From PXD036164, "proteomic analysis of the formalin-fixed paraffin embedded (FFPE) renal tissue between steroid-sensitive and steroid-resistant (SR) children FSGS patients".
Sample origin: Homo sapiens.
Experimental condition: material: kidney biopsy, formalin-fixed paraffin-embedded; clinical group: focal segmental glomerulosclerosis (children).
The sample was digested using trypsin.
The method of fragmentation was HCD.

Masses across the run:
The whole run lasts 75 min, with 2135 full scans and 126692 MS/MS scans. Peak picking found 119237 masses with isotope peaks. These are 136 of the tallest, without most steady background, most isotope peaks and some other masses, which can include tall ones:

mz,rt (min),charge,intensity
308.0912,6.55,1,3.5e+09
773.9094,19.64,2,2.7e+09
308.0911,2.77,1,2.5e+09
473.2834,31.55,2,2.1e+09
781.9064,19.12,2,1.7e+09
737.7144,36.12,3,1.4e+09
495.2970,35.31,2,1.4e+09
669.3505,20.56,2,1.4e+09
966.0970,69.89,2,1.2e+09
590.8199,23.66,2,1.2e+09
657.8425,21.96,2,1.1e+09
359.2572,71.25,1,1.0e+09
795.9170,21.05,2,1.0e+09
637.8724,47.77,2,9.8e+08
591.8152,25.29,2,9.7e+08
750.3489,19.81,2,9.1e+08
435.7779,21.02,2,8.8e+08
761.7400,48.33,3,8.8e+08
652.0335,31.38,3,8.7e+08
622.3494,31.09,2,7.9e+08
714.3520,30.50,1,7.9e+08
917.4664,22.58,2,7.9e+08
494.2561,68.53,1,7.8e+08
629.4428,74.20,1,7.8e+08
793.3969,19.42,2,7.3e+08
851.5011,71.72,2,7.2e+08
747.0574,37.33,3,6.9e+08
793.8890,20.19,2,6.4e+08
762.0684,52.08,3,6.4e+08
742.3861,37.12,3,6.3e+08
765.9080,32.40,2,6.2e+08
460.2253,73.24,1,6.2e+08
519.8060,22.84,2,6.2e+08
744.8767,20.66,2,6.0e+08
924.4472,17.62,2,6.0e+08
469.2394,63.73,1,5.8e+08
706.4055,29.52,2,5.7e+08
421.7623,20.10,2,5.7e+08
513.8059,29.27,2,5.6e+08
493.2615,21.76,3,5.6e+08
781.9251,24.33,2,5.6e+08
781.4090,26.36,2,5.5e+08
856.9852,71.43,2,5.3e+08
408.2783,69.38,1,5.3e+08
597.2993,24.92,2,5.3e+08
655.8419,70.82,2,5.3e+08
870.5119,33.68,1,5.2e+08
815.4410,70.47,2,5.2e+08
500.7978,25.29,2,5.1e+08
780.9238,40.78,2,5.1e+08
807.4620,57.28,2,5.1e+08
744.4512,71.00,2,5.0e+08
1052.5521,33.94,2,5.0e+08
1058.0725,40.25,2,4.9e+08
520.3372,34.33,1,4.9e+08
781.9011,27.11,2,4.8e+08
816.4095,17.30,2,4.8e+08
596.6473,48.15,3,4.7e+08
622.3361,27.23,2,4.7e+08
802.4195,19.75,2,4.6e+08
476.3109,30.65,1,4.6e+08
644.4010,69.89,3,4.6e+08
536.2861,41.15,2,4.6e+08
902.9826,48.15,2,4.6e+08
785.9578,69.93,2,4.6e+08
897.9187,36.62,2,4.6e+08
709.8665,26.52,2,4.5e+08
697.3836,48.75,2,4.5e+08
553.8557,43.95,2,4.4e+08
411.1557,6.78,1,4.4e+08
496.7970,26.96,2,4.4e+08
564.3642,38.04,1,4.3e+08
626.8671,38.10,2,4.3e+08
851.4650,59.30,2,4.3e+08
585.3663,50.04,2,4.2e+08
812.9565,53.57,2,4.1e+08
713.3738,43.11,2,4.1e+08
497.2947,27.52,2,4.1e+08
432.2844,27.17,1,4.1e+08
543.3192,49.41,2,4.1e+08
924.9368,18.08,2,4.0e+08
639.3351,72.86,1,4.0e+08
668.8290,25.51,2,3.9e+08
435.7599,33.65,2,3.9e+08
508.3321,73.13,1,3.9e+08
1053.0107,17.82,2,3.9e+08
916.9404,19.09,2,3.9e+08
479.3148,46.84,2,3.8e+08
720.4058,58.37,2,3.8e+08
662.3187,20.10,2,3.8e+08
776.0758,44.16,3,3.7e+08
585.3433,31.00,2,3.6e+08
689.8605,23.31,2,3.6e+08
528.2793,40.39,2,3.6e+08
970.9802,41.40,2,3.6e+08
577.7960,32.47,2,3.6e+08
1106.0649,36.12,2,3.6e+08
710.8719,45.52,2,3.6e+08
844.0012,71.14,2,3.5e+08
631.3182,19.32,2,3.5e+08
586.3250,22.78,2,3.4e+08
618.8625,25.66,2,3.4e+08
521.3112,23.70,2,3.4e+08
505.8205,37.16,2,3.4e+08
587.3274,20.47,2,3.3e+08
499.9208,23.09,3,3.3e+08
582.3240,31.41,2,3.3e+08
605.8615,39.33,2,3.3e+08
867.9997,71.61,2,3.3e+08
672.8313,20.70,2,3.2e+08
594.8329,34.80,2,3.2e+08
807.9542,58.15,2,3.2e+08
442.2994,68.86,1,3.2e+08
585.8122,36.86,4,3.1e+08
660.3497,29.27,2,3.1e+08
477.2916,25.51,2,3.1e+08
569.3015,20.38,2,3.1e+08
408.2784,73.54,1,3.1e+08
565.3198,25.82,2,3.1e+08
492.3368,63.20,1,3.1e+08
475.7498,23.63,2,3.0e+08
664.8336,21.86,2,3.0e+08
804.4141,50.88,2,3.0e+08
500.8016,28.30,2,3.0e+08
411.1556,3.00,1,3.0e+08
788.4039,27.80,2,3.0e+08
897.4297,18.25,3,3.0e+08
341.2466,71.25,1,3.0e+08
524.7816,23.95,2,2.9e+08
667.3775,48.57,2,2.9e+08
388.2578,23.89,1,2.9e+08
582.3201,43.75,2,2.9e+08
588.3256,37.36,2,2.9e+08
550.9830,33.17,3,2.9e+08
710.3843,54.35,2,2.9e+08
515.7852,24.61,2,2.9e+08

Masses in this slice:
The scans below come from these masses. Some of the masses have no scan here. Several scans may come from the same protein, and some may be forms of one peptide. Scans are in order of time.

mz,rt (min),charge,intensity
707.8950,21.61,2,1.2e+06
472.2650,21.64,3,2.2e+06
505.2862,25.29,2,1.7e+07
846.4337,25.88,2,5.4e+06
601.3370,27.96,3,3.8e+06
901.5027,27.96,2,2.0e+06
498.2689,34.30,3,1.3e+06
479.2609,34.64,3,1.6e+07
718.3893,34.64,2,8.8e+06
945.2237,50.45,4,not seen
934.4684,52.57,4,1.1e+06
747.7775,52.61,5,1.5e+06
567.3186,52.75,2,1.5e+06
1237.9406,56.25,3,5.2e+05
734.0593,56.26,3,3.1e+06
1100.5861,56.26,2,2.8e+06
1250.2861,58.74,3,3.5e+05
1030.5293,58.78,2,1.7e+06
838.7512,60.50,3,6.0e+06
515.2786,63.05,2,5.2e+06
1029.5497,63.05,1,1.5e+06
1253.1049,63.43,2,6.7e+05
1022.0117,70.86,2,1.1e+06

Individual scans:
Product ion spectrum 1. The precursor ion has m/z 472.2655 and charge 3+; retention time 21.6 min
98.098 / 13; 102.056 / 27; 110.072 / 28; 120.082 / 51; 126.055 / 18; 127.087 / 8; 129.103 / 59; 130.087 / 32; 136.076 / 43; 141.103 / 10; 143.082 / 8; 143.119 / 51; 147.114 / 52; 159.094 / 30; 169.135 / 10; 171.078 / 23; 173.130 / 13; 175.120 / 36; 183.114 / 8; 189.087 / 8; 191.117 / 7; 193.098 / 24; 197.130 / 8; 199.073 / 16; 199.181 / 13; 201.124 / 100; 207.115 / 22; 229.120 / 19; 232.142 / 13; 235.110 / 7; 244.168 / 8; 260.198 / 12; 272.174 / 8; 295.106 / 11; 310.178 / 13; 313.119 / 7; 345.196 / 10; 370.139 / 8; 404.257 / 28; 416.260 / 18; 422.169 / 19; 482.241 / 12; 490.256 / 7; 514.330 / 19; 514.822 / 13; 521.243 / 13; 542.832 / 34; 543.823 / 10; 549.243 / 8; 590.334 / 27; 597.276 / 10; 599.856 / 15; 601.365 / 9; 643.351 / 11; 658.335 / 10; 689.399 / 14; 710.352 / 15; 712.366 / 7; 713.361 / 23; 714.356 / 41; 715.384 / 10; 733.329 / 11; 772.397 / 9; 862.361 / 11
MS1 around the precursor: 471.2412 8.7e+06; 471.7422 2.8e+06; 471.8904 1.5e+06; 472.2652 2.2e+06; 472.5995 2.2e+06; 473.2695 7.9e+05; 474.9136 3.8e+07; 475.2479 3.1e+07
Assigned peaks: y1 (147.114), y2 (260.198), y4 (404.257), y5 (590.334), y6 (689.399), y7 2+ (416.260), y10 2+ (542.832), y11 2+ (599.856), y1-H2O (129.103), y1-NH3 (130.087), b2-H2O (199.073), b3-H2O (313.119), b4-H2O (370.139), a1 (102.056), a2 (189.087), Imm-W (159.094)
Assignment: ESNGPVK(me)VWGSIK (prob. 0.90)
From: Superoxide dismutase [Cu-Zn] (SOD1, P00441)

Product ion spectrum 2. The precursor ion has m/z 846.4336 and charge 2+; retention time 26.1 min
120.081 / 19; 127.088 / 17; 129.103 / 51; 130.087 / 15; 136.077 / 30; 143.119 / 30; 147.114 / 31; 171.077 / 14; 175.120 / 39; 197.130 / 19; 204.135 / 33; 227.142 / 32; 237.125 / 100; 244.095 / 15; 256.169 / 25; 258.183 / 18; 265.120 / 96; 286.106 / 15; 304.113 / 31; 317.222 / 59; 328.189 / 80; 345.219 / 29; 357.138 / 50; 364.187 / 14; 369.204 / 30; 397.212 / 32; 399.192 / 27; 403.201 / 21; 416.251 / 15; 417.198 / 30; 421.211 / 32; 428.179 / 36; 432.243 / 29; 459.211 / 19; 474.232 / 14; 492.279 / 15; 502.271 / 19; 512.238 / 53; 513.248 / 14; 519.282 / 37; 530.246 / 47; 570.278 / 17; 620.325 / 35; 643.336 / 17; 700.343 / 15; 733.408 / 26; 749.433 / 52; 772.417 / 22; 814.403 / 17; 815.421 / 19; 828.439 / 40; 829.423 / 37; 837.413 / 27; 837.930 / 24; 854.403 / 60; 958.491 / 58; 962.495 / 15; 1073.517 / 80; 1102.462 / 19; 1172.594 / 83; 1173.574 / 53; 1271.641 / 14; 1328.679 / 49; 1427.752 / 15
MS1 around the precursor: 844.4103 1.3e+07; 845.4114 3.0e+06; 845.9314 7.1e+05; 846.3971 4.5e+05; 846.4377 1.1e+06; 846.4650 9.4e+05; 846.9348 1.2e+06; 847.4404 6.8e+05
Assigned peaks: nothing assigned
Assignment: no reliable match

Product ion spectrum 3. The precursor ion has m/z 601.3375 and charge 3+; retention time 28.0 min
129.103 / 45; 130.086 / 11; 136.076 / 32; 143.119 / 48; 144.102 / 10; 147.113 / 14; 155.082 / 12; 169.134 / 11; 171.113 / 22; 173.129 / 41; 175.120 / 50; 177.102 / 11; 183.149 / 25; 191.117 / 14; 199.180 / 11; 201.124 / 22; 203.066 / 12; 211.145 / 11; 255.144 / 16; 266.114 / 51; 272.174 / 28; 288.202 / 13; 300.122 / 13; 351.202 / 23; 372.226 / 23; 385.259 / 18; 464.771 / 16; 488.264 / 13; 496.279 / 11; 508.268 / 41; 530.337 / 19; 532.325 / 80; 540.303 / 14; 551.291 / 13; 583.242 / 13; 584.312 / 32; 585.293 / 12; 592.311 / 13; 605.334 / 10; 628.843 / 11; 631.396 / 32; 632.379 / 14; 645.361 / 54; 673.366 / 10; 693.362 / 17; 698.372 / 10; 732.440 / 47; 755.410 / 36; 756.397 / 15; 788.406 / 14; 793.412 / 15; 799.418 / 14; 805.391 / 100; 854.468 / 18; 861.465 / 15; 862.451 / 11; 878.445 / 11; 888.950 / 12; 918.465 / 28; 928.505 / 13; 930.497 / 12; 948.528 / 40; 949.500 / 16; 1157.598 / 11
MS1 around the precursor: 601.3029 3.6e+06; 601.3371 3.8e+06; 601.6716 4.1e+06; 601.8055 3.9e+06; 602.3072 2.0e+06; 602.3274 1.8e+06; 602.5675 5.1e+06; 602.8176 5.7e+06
Assigned peaks: y1 (175.120), y2 (272.174), y3 (385.259), y4 (532.325), y5 (631.396), y6 (732.440), y8 (948.528), b5 (496.279), b7 (698.372), b8 (755.410), b9 (854.468), y2-NH3 (255.144), y8-H2O (930.497)
Assignment: NGKPVTTGVSETVFLPR (prob. 0.99)
From: HLA class II histocompatibility antigen, DR alpha chain (HLA-DRA, P01903)

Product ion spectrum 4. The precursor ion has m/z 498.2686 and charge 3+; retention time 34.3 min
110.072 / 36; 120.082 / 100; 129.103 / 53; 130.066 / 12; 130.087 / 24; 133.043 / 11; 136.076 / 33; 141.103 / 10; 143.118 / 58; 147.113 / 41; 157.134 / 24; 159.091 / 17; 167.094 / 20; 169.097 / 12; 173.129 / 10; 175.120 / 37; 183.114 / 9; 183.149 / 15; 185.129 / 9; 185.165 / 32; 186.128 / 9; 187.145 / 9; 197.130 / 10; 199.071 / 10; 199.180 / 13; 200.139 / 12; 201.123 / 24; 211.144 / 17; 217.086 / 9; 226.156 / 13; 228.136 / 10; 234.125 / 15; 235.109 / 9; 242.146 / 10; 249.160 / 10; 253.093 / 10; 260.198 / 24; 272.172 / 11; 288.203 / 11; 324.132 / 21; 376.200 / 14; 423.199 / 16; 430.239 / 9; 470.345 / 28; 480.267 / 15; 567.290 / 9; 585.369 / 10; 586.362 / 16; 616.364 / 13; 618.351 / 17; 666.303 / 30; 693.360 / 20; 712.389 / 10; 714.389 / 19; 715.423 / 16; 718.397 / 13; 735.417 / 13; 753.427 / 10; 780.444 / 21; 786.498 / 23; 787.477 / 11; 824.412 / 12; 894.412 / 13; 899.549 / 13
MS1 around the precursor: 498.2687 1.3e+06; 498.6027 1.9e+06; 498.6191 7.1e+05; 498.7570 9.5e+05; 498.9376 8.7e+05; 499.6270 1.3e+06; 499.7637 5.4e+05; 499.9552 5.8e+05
Assigned peaks: y1 (147.113), y2 (260.198), y3 2+ (187.145), b3 (423.199), b5 (666.303), b7 (894.412), y1-NH3 (130.087), a1 (129.103), Imm-H (110.072), Imm-W (159.091)
Assignment: (cam)-VEHWGLDEPLLK (prob. 0.45); or VEH(cam)WGLDEPLLK (prob. 0.25)
The peaks do not settle the modification site.
From: HLA class II histocompatibility antigen, DR alpha chain (HLA-DRA, P01903) (or a close relative), if the peptide is right

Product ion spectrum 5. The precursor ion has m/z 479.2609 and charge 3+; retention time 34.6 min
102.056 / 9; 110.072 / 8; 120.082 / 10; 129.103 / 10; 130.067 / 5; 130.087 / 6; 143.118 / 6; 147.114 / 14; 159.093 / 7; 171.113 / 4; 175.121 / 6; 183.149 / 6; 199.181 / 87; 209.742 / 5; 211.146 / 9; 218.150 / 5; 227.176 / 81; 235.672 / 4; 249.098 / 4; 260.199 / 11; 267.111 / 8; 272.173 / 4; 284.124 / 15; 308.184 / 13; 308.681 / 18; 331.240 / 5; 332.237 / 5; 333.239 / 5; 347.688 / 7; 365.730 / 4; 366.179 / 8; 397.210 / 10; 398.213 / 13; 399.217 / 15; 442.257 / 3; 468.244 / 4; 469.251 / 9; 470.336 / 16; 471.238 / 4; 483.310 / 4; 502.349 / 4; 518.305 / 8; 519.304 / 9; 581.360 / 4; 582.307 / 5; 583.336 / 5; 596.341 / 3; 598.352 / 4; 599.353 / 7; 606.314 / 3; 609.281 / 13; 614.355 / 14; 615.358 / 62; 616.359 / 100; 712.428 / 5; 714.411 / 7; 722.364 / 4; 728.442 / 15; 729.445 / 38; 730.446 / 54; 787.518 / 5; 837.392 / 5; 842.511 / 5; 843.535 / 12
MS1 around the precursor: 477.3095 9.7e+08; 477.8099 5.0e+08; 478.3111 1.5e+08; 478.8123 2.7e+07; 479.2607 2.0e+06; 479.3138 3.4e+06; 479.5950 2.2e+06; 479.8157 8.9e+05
Assigned peaks: y1 (147.114), y2 (260.199), y4 (470.336), y4 2+ (235.672), y6 (714.411), b3 (366.179), b5 (609.281), b6 (722.364), b7 (837.392), y1-H2O (129.103), y1-NH3 (130.087), Imm-E (102.056), Imm-H (110.072), Imm-W (159.093)
Assignment: VEHWGLDEPLLK (prob. 0.90)
From: HLA class II histocompatibility antigen, DR alpha chain (HLA-DRA, P01903) (or a close relative)

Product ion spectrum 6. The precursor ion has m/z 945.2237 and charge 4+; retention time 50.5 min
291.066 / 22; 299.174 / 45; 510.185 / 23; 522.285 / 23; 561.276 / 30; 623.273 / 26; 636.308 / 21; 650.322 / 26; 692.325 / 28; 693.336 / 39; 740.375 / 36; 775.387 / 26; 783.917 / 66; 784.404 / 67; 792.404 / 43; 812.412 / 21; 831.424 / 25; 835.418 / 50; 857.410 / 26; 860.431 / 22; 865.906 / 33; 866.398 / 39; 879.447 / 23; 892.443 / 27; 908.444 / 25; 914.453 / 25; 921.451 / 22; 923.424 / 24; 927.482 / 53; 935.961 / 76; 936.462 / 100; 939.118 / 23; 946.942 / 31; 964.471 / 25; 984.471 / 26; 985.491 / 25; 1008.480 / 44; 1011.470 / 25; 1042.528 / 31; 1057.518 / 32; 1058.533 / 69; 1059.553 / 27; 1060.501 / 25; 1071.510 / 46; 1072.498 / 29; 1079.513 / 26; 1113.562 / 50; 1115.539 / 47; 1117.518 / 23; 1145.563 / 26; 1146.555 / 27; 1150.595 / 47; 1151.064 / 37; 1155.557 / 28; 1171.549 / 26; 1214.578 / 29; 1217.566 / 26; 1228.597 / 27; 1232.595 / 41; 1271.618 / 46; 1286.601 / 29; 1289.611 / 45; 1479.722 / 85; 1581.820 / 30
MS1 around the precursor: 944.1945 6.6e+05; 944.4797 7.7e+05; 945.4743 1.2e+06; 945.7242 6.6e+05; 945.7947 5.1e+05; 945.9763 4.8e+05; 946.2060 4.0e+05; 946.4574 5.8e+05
Assigned peaks: y6 (812.412), y8 (984.471), y9 (1071.510), y11 (1271.618), y11 2+ (636.308), y19 2+ (1057.518), y23 2+ (1228.597), b7 (693.336), b8 (792.404), b10 (964.471), b11 (1079.513), b16 2+ (775.387), b6-H2O (561.276)
Assignment: HVGDLGNVTADKDGVADVSIEDSVISLSGDH(cam)C(cam)IIGR (prob. 0.35)
From: Superoxide dismutase [Cu-Zn] (SOD1, P00441), if the peptide is right

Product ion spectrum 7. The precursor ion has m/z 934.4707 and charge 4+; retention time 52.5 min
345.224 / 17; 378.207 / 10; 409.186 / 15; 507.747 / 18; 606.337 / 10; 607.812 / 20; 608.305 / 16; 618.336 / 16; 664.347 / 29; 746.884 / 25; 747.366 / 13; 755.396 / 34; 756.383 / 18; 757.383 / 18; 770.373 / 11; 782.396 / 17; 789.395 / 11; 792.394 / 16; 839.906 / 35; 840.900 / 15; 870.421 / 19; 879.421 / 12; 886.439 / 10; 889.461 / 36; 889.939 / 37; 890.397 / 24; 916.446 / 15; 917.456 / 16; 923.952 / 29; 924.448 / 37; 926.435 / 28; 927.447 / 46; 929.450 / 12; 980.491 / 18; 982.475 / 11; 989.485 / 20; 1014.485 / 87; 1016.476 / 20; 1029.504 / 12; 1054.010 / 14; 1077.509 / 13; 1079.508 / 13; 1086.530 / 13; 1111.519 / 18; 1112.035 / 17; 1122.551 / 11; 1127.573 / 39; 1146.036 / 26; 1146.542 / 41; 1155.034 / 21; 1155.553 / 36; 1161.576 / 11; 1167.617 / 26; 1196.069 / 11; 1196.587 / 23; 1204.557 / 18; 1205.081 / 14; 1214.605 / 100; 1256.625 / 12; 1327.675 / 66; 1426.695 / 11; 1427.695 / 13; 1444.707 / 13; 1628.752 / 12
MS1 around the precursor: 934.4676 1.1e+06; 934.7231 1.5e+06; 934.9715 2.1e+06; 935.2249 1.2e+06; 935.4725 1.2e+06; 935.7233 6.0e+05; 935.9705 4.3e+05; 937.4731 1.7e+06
Assigned peaks: y3 (345.224), y5 (618.336), y6 (755.396), y6 2+ (378.207), y7 (870.421), y8 (927.447), y9 (1014.485), y9 2+ (507.747), y10 (1127.573), y11 (1214.605), y11 2+ (607.812), y12 (1327.675), y12 2+ (664.347), y14 2+ (757.383), y16 2+ (879.421), y20 2+ (1086.530), y26 3+ (924.448), b4 (409.186), b8 (792.394), b11 (1079.508), b15 2+ (746.884), b16 2+ (782.396), b17 2+ (839.906), b20 2+ (989.485), b21 2+ (1054.010), b22 2+ (1111.519), b23 2+ (1155.034), b23 3+ (770.373), y11-H2O (1196.587), y20-H2O 2+ (1077.509), b19-H2O 2+ (923.952), b20-H2O 2+ (980.491), b23-H2O 2+ (1146.036), b23-NH3 2+ (1146.542), b24-NH3 2+ (1196.069)
Assignment: HVGDLGNVTADK(me)DGVADVSIEDSVISLSGDHC(cam)IIGR (prob. 0.65); or HVGDLGNVTADKD(me)GVADVSIEDSVISLSGDHC(cam)IIGR (prob. 0.20)
The peaks do not settle the modification site.
From: Superoxide dismutase [Cu-Zn] (SOD1, P00441)

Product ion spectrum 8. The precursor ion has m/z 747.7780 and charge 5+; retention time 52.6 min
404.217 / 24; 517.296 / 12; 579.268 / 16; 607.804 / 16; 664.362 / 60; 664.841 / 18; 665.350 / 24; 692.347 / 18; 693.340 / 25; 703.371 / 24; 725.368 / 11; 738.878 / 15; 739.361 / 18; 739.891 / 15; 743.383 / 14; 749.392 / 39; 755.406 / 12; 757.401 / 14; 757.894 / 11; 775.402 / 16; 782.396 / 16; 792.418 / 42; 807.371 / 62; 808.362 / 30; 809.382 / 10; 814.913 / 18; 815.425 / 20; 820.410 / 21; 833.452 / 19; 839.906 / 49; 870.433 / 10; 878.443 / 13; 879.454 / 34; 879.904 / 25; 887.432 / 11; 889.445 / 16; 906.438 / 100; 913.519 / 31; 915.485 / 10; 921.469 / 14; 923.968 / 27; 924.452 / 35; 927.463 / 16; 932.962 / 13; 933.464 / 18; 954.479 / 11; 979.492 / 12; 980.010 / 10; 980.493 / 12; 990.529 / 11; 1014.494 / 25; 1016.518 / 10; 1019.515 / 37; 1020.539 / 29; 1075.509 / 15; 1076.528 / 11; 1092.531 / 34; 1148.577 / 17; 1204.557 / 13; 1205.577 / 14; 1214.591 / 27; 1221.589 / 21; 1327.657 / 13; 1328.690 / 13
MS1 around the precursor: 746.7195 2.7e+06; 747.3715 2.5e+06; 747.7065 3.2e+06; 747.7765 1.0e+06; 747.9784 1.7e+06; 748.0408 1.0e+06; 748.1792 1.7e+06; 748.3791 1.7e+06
Assigned peaks: y6 (755.406), y7 (870.433), y8 (927.463), y9 (1014.494), y11 (1214.591), y11 2+ (607.804), y12 (1327.657), y14 2+ (757.401), y15 2+ (814.913), y18 2+ (979.492), y25 2+ (1328.690), y26 3+ (924.452), b7 (693.340), b8 (792.418), b16 2+ (782.396), b17 2+ (839.906), b18 2+ (889.445), b19 2+ (932.962), b19-H2O 2+ (923.968), b20-H2O 2+ (980.493), b19 2+ isotope (933.464)
Assignment: HVGDLGNVTADK(me)DGVADVSIEDSVISLSGDHC(cam)IIGR (prob. 0.20); or HVGDLGNVTAD(me)KDGVADVSIEDSVISLSGDHC(cam)IIGR (prob. 0.05); or HVGDLGNVTADKD(me)GVADVSIEDSVISLSGDHC(cam)IIGR (prob. 0.05)
The peaks do not settle the modification site.
From: Superoxide dismutase [Cu-Zn] (SOD1, P00441), if the peptide is right

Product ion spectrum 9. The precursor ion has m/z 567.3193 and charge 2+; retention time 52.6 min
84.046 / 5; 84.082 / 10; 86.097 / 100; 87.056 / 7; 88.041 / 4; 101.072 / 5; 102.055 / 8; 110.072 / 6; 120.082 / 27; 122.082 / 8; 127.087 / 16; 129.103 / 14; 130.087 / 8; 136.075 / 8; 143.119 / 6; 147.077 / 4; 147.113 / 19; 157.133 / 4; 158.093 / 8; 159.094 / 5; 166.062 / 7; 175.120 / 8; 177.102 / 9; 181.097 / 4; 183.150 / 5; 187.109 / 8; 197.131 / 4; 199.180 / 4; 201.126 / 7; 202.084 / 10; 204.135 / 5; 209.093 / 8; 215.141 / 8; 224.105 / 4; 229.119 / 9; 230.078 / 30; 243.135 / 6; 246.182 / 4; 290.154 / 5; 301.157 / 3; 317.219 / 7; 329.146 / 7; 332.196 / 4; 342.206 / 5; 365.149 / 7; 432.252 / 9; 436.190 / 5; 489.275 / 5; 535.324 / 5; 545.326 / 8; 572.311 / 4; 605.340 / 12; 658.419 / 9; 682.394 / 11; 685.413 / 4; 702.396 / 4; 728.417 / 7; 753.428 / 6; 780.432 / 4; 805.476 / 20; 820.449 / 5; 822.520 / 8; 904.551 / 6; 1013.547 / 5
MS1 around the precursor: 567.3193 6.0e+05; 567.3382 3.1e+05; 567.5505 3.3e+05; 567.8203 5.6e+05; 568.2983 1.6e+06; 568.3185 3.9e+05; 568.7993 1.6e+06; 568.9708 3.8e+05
Assigned peaks: y1 (147.113), y2 (204.135), y3 (317.219), y4 (432.252), y5 (545.326), y6 (658.419), y7 (805.476), y8 (904.551), b2 (230.078), b3 (329.146), b6 (702.396), y1-H2O (129.103), y1-NH3 (130.087), y2-NH3 (187.109), a1 (87.056), a2 (202.084), internal LD-CO (201.126), internal LD (229.119), internal LLD (342.206), internal FLLD (489.275), Imm-K-NH3 (84.082), Imm-L/I (86.097), Imm-D (88.041), Imm-F (120.082)
Assignment: (cam)-GDVFLLDLGK (prob. 0.70)
From: Villin-1 (VIL1, P09327) (or a close relative), if the peptide is right

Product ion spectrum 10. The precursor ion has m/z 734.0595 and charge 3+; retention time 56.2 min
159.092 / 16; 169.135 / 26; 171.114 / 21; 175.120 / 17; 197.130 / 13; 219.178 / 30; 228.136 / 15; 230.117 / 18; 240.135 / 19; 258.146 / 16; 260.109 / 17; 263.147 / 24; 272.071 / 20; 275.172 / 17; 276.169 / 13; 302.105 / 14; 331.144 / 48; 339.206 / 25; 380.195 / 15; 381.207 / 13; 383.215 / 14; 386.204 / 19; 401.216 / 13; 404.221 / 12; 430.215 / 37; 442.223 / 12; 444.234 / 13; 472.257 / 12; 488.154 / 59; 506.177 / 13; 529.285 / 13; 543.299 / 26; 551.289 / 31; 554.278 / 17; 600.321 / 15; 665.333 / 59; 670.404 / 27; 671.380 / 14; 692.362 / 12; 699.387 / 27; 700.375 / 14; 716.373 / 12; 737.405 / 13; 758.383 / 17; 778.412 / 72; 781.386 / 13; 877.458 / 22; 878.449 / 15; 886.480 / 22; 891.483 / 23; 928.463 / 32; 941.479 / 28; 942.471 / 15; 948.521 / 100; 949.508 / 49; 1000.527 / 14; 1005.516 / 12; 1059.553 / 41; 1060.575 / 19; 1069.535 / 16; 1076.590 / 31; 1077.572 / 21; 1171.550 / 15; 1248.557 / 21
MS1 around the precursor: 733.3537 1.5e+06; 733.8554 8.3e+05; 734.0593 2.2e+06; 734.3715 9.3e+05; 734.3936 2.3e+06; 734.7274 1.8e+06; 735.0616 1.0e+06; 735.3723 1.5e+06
Assigned peaks: y2 (275.172), y3 (404.221), y4 (551.289), y5 (665.333), y6 (778.412), y7 (891.483), y8 (948.521), y9 (1076.590), b2 (171.114), b3 (331.144), b4 (430.215), b5 (543.299), b6 (699.387), b9 (928.463), y2-NH3 (258.146), y3-H2O (386.204), y9-NH3 (1059.553), y16-NH3 2+ (877.458), b11-NH3 2+ (554.278), internal PV-CO (169.135), internal PV (197.130), internal VQ (228.136), internal VC(cam) (260.109), internal C(cam)VLK(fo) (529.285)
Assignment: AVC(cam)VLK(fo)GDGPVQGIINFEQK (prob. 0.90)
From: Superoxide dismutase [Cu-Zn] (SOD1, P00441)

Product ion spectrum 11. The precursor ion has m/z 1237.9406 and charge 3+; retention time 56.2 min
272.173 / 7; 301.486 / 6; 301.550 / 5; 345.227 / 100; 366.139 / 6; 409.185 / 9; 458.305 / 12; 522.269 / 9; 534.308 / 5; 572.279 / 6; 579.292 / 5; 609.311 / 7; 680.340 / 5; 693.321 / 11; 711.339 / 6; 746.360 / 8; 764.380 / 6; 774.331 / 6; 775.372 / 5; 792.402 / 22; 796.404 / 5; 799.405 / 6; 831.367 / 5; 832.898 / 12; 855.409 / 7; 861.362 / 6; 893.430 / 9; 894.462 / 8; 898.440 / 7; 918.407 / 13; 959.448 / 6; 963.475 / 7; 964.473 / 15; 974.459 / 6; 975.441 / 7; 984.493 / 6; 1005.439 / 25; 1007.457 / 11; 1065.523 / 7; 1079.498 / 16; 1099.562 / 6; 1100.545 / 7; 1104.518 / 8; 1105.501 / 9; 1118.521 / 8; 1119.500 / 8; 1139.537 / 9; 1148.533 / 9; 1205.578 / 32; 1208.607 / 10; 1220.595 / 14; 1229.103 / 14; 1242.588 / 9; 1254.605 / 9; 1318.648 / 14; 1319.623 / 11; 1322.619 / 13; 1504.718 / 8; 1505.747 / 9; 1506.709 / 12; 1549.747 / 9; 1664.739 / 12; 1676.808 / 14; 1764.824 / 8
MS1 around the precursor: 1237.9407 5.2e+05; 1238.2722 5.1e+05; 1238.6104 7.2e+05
Assigned peaks: y3 (345.227), y4 (458.305), y5 (609.311), y6 (746.360), y8 (918.407), y9 (1005.439), y10 (1118.521), y11 (1205.578), y12 (1318.648), y14 (1504.718), b4 (409.185), b5 (522.269), b6 (579.292), b7 (693.321), b8 (792.402), b9 (893.430), b10 (964.473), b11 (1079.498), b13 (1322.619), b16 (1549.747), b16 2+ (775.372), b17 2+ (832.898), b22 2+ (1104.518), b23-NH3 2+ (1139.537)
Assignment: HVGDLGNVTADKDGVADVSIEDSVISLSGDHC(triox)IIGR (prob. 0.90)
From: Superoxide dismutase [Cu-Zn] (SOD1, P00441)

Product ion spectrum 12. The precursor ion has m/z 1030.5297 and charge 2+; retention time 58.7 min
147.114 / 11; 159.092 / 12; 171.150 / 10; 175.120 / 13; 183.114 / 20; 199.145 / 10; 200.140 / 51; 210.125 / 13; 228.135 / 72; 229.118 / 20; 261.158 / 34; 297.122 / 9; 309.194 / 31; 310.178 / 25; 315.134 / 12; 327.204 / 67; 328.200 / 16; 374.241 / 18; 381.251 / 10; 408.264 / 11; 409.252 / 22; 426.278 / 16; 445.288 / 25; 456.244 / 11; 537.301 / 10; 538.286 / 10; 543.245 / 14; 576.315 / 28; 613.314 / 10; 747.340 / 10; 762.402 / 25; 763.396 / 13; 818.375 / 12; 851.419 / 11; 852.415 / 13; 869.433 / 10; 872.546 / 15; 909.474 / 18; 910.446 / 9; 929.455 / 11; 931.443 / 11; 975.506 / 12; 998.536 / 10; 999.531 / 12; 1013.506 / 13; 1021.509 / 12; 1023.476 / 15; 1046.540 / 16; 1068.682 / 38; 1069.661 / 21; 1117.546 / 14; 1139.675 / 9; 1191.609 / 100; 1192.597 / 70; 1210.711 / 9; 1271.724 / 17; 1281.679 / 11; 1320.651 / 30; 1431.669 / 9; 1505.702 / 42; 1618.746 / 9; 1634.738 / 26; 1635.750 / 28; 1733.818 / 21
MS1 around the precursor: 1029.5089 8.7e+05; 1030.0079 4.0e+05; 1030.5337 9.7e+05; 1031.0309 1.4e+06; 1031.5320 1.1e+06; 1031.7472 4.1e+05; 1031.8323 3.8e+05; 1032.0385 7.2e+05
Assigned peaks: y1 (147.114), y3 (261.158), y4 (374.241), y5 (445.288), y6 (576.315), y7 (762.402), y8 (909.474), y11 (1191.609), y12 (1320.651), y14 (1505.702), y15 (1634.738), y16 (1733.818), b2 (228.135), b3 (327.204), b4 (426.278), b8 (869.433), y13-NH3 (1431.669), b2-H2O (210.125), b3-H2O (309.194), b3-NH3 (310.178), b4-H2O (408.264), b4-NH3 (409.252), b5-H2O (537.301), b5-NH3 (538.286), b8-H2O (851.419), b8-NH3 (852.415), a2 (200.140), parent-H2O 2+ (1021.509), internal VV-CO (171.150), internal VV (199.145), internal VE (229.118), internal EGQ-H2O (297.122), internal EGQ (315.134), Imm-W (159.092), y15 isotope (1635.750)
Assignment: QVVVEGQEPANFWMALGGK (prob. 0.99)
From: Villin-1 (VIL1, P09327)

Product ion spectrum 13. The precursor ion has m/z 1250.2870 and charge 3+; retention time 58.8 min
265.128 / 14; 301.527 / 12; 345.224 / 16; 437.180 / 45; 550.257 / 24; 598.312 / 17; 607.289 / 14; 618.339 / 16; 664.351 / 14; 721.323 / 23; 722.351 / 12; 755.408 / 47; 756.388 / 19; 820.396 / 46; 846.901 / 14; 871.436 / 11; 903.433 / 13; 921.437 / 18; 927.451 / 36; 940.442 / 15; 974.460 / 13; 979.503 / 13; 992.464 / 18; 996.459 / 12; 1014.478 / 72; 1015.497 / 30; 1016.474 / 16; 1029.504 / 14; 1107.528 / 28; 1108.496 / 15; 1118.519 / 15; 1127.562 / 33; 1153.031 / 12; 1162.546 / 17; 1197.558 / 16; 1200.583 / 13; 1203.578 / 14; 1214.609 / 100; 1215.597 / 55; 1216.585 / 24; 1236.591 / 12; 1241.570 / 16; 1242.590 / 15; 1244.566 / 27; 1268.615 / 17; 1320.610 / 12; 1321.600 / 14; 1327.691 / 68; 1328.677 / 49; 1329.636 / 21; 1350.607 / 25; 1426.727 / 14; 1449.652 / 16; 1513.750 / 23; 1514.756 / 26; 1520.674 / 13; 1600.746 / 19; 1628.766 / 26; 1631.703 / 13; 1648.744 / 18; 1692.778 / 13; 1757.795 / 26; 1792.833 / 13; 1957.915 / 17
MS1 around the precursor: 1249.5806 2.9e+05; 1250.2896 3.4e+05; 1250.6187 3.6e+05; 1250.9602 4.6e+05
Assigned peaks: y3 (345.224), y5 (618.339), y6 (755.408), y8 (927.451), y9 (1014.478), y10 (1127.562), y11 (1214.609), y12 (1327.691), y12 2+ (664.351), y13 (1426.727), y14 (1513.750), y18 2+ (979.503), y29 2+ (1514.756), b2 (265.128), b4 (437.180), b5 (550.257), b6 (607.289), b7 (721.323), b8 (820.396), b9 (921.437), b10 (992.464), b11 (1107.528), b13 (1350.607), b17 (1692.778), b17 2+ (846.901), b22 2+ (1118.519), y9-H2O (996.459), y11-NH3 (1197.558), b9-H2O (903.433), b10-H2O (974.460), b23-H2O 2+ (1153.031)
Assignment: (fo)-HVGDLGNVTADKDGVADVSIEDSVISLSGDHC(cam)IIGR (prob. 0.75)
From: Superoxide dismutase [Cu-Zn] (SOD1, P00441), if the peptide is right

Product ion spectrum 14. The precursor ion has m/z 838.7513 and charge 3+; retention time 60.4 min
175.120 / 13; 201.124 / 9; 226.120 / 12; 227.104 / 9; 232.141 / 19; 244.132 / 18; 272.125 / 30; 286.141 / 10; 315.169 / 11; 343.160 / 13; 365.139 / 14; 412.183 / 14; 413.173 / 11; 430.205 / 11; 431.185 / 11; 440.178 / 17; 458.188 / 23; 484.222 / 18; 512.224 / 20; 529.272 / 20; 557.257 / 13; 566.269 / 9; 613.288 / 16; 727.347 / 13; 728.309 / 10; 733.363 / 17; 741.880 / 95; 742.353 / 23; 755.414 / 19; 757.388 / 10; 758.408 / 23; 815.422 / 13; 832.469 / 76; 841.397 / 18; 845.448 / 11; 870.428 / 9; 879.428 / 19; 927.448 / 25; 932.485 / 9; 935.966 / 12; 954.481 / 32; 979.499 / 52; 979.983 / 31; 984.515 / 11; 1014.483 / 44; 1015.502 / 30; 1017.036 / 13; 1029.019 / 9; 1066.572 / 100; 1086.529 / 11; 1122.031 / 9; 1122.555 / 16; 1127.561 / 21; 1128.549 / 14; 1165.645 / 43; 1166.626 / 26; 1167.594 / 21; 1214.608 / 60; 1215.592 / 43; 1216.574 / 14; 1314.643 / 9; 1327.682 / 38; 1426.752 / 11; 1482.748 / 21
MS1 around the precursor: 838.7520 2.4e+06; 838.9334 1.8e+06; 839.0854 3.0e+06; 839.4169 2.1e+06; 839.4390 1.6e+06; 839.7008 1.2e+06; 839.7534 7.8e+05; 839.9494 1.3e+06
Assigned peaks: y1 (175.120), y2 (232.141), y7 (870.428), y8 (927.448), y9 (1014.483), y10 (1127.561), y11 (1214.608), y12 (1327.682), y13 (1426.752), y16 2+ (879.428), y17 2+ (935.966), y18 2+ (979.499), y19 2+ (1029.019), y20 2+ (1086.529), b3 (272.125), b4 (343.160), b5 (458.188), b6 (557.257), b8 (757.388), b5-H2O (440.178), b15-H2O (1482.748), a3 (244.132), a4 (315.169), internal VAD (286.141)
Assignment: DGVADVSIEDSVISLSGDHC(cam)IIGR (prob. 0.98)
From: Superoxide dismutase [Cu-Zn] (SOD1, P00441)

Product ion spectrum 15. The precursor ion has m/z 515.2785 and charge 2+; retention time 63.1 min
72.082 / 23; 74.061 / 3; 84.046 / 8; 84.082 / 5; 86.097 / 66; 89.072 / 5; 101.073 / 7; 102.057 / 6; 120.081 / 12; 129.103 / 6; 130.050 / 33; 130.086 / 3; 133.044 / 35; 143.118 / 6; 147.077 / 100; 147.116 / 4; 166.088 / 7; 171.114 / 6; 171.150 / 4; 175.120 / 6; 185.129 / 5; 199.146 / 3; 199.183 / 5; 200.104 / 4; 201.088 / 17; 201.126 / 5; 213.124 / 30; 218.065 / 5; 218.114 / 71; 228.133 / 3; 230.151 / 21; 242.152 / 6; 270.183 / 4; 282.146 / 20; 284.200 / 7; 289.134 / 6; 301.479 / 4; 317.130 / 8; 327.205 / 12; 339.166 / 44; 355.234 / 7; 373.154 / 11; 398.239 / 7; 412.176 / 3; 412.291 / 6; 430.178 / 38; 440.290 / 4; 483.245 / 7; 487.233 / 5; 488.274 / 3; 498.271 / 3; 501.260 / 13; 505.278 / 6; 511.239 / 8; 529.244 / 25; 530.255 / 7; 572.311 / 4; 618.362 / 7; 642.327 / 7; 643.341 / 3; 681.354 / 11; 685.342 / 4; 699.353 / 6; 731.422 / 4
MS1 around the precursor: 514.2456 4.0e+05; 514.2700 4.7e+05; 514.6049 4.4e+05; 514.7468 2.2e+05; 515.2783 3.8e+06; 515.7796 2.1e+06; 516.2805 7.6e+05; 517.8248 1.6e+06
Assigned peaks: y1 (147.077), y2 (218.114), b2 (213.124), b3 (373.154), b4 (430.178), b5 (529.244), b6 (642.327), b7 (699.353), y1-NH3 (130.050), y2-H2O (200.104), y2-NH3 (201.088), b5-H2O (511.239), a2 (185.129), internal IG-CO (143.118), internal IG (171.114), internal GIA (242.152), internal GVI (270.183), internal IGI (284.200), internal C(cam)GV (317.130), internal GVIG (327.205), internal IGIA (355.234), Imm-V (72.082), Imm-Q-NH3 (84.046), Imm-L/I (86.097), Imm-Q (101.073), Imm-C(cam) (133.044)
Assignment: (fo)-LAC(cam)GVIGIAQ (prob. 0.90)
From: Superoxide dismutase [Cu-Zn] (SOD1, P00441)

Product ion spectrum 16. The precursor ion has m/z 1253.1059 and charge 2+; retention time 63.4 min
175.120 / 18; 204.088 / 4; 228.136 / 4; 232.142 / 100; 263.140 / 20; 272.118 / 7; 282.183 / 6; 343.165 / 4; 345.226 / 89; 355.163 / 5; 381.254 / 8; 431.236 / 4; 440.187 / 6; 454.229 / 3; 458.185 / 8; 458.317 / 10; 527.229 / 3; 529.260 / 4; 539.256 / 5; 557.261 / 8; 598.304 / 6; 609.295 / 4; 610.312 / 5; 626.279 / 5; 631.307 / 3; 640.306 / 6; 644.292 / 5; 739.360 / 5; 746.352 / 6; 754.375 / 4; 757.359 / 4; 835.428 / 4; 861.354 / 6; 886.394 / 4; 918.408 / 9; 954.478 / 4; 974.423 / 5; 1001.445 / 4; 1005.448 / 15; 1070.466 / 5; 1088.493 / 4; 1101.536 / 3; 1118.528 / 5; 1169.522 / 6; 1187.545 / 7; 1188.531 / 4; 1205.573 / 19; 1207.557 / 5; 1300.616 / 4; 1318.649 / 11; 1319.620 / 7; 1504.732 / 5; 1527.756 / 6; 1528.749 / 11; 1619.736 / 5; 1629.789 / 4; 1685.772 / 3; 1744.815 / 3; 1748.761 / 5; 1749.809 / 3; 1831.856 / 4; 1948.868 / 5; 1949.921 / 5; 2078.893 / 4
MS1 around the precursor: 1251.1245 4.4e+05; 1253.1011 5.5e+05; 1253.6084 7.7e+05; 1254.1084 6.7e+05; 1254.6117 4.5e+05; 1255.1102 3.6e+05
Compared with scan 14, this peptide measures about 9.03 Da lighter. Shared peaks include scan 14's b4, b5, b6, y1 and y2. Moved by the same mass: scan 14's y8 to 918.408, y9 to 1005.448, y10 to 1118.528, y11 to 1205.573, y12 to 1318.649.
Assigned peaks: y1 (175.120), y2 (232.142), y3 (345.226), y4 (458.317), y5 (609.295), y6 (746.352), y8 (918.408), y9 (1005.448), y10 (1118.528), y11 (1205.573), y12 (1318.649), y14 (1504.732), b4 (343.165), b5 (458.185), b6 (557.261), b7 (644.292), b8 (757.359), b10 (1001.445), b11 (1088.493), b12 (1187.545), b13 (1300.616), y11-NH3 (1188.531), b6-H2O (539.256), b7-H2O (626.279), b8-H2O (739.360), b11-H2O (1070.466), b12-H2O (1169.522), a6 (529.260), internal GVA (228.136)
Assignment: DGVADVSIEDSVISLSGDHC(triox)IIGR (prob. 0.90)
From: Superoxide dismutase [Cu-Zn] (SOD1, P00441)

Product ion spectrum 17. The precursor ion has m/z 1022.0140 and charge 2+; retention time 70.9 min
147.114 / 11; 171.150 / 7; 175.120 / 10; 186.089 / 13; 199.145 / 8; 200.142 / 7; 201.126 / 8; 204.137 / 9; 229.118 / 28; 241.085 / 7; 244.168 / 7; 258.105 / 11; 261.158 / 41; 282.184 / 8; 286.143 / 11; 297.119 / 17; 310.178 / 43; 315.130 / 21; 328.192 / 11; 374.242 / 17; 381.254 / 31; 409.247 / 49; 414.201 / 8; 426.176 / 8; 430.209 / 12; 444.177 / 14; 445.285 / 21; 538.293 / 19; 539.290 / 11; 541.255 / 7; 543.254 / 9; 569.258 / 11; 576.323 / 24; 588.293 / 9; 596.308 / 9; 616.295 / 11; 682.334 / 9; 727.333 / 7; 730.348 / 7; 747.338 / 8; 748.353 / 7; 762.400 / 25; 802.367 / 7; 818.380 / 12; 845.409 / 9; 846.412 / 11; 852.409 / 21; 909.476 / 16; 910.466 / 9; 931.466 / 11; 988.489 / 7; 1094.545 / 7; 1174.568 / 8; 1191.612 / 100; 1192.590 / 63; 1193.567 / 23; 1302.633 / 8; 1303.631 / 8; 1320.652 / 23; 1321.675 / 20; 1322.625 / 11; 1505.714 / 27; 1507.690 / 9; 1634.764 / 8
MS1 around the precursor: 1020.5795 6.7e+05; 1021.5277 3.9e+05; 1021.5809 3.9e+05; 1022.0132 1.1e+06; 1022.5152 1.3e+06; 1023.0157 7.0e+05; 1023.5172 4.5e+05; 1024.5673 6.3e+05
Compared with scan 12, this peptide measures about 17.03 Da lighter. The peaks in common include that scan's y5, y6, y7, y8, y11, y12, y14 and y15. Shifted by that mass: scan 12's b3 to 310.178, b4 to 409.247, b8 to 852.409.
Assigned peaks: y1 (147.114), y2 (204.137), y3 (261.158), y4 (374.242), y5 (445.285), y6 (576.323), y7 (762.400), y8 (909.476), y10 (1094.545), y11 (1191.612), y11 2+ (596.308), y12 (1320.652), y14 (1505.714), y15 (1634.764), b3 (310.178), b4 (409.247), b5 (538.293), b8 (852.409), y11-NH3 (1174.568), y12-H2O (1302.633), y12-NH3 (1303.631), b9-H2O (931.466), a3 (282.184), a4 (381.254), internal VV-CO (171.150), internal GQ (186.089), internal VV (199.145), internal VE-CO (201.126), internal VE (229.118), internal VEG (286.143), internal EGQ-H2O (297.119), internal EGQ (315.130), internal VEGQ (414.201), internal PANF (430.209), internal EGQE (444.177), internal PANFW (616.295), internal PANFWM (747.338)
Assignment: (pyro)-QVVVEGQEPANFWMALGGK (prob. 0.99)
From: Villin-1 (VIL1, P09327)

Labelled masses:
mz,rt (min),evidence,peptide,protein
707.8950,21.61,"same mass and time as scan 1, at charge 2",ESNGPVK(me)VWGSIK,SOD1
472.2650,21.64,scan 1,ESNGPVK(me)VWGSIK,SOD1
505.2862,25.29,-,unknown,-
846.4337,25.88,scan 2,unknown,-
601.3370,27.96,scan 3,NGKPVTTGVSETVFLPR,HLA-DRA
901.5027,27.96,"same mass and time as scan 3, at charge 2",NGKPVTTGVSETVFLPR,HLA-DRA
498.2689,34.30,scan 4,(cam)-VEHWGLDEPLLK (only a guess),"HLA-DRA (or a close relative), if the peptide is right"
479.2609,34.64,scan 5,VEHWGLDEPLLK,HLA-DRA (or a close relative)
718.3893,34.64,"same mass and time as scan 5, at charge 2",VEHWGLDEPLLK,HLA-DRA (or a close relative)
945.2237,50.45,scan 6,HVGDLGNVTADKDGVADVSIEDSVISLSGDH(cam)C(cam)IIGR (only a guess),"SOD1, if the peptide is right"
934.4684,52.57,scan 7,HVGDLGNVTADK(me)DGVADVSIEDSVISLSGDHC(cam)IIGR (site uncertain),SOD1
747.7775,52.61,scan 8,HVGDLGNVTADK(me)DGVADVSIEDSVISLSGDHC(cam)IIGR (only a guess),"SOD1, if the peptide is right"
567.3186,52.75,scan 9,(cam)-GDVFLLDLGK (uncertain),"VIL1 (or a close relative), if the peptide is right"
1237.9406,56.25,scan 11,HVGDLGNVTADKDGVADVSIEDSVISLSGDHC(triox)IIGR,SOD1
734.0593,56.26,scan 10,AVC(cam)VLK(fo)GDGPVQGIINFEQK,SOD1
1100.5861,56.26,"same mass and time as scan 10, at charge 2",AVC(cam)VLK(fo)GDGPVQGIINFEQK,SOD1
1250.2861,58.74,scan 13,(fo)-HVGDLGNVTADKDGVADVSIEDSVISLSGDHC(cam)IIGR (uncertain),"SOD1, if the peptide is right"
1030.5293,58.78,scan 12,QVVVEGQEPANFWMALGGK,VIL1
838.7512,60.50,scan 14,DGVADVSIEDSVISLSGDHC(cam)IIGR,SOD1
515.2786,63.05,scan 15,(fo)-LAC(cam)GVIGIAQ,SOD1
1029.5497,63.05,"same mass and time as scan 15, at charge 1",(fo)-LAC(cam)GVIGIAQ,SOD1
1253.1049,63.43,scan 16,DGVADVSIEDSVISLSGDHC(triox)IIGR,SOD1
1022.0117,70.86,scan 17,(pyro)-QVVVEGQEPANFWMALGGK,VIL1

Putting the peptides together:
- Scans 1, 7, 10, 11, 14, 15 and 16: 5 peptides of Superoxide dismutase [Cu-Zn] (SOD1, P00441). These scans cover residues 5-37, 81-116 and 145-154 of its 154 residues. Scans 6, 8 and 13 may belong here too.
- Scans 3 and 5: 2 peptides of HLA class II histocompatibility antigen, DR alpha chain (HLA-DRA, P01903). These scans cover residues 149-165 and 190-201 of its 254 residues. 1 of the peptides could also come from a close relative. Scan 4 may belong here too.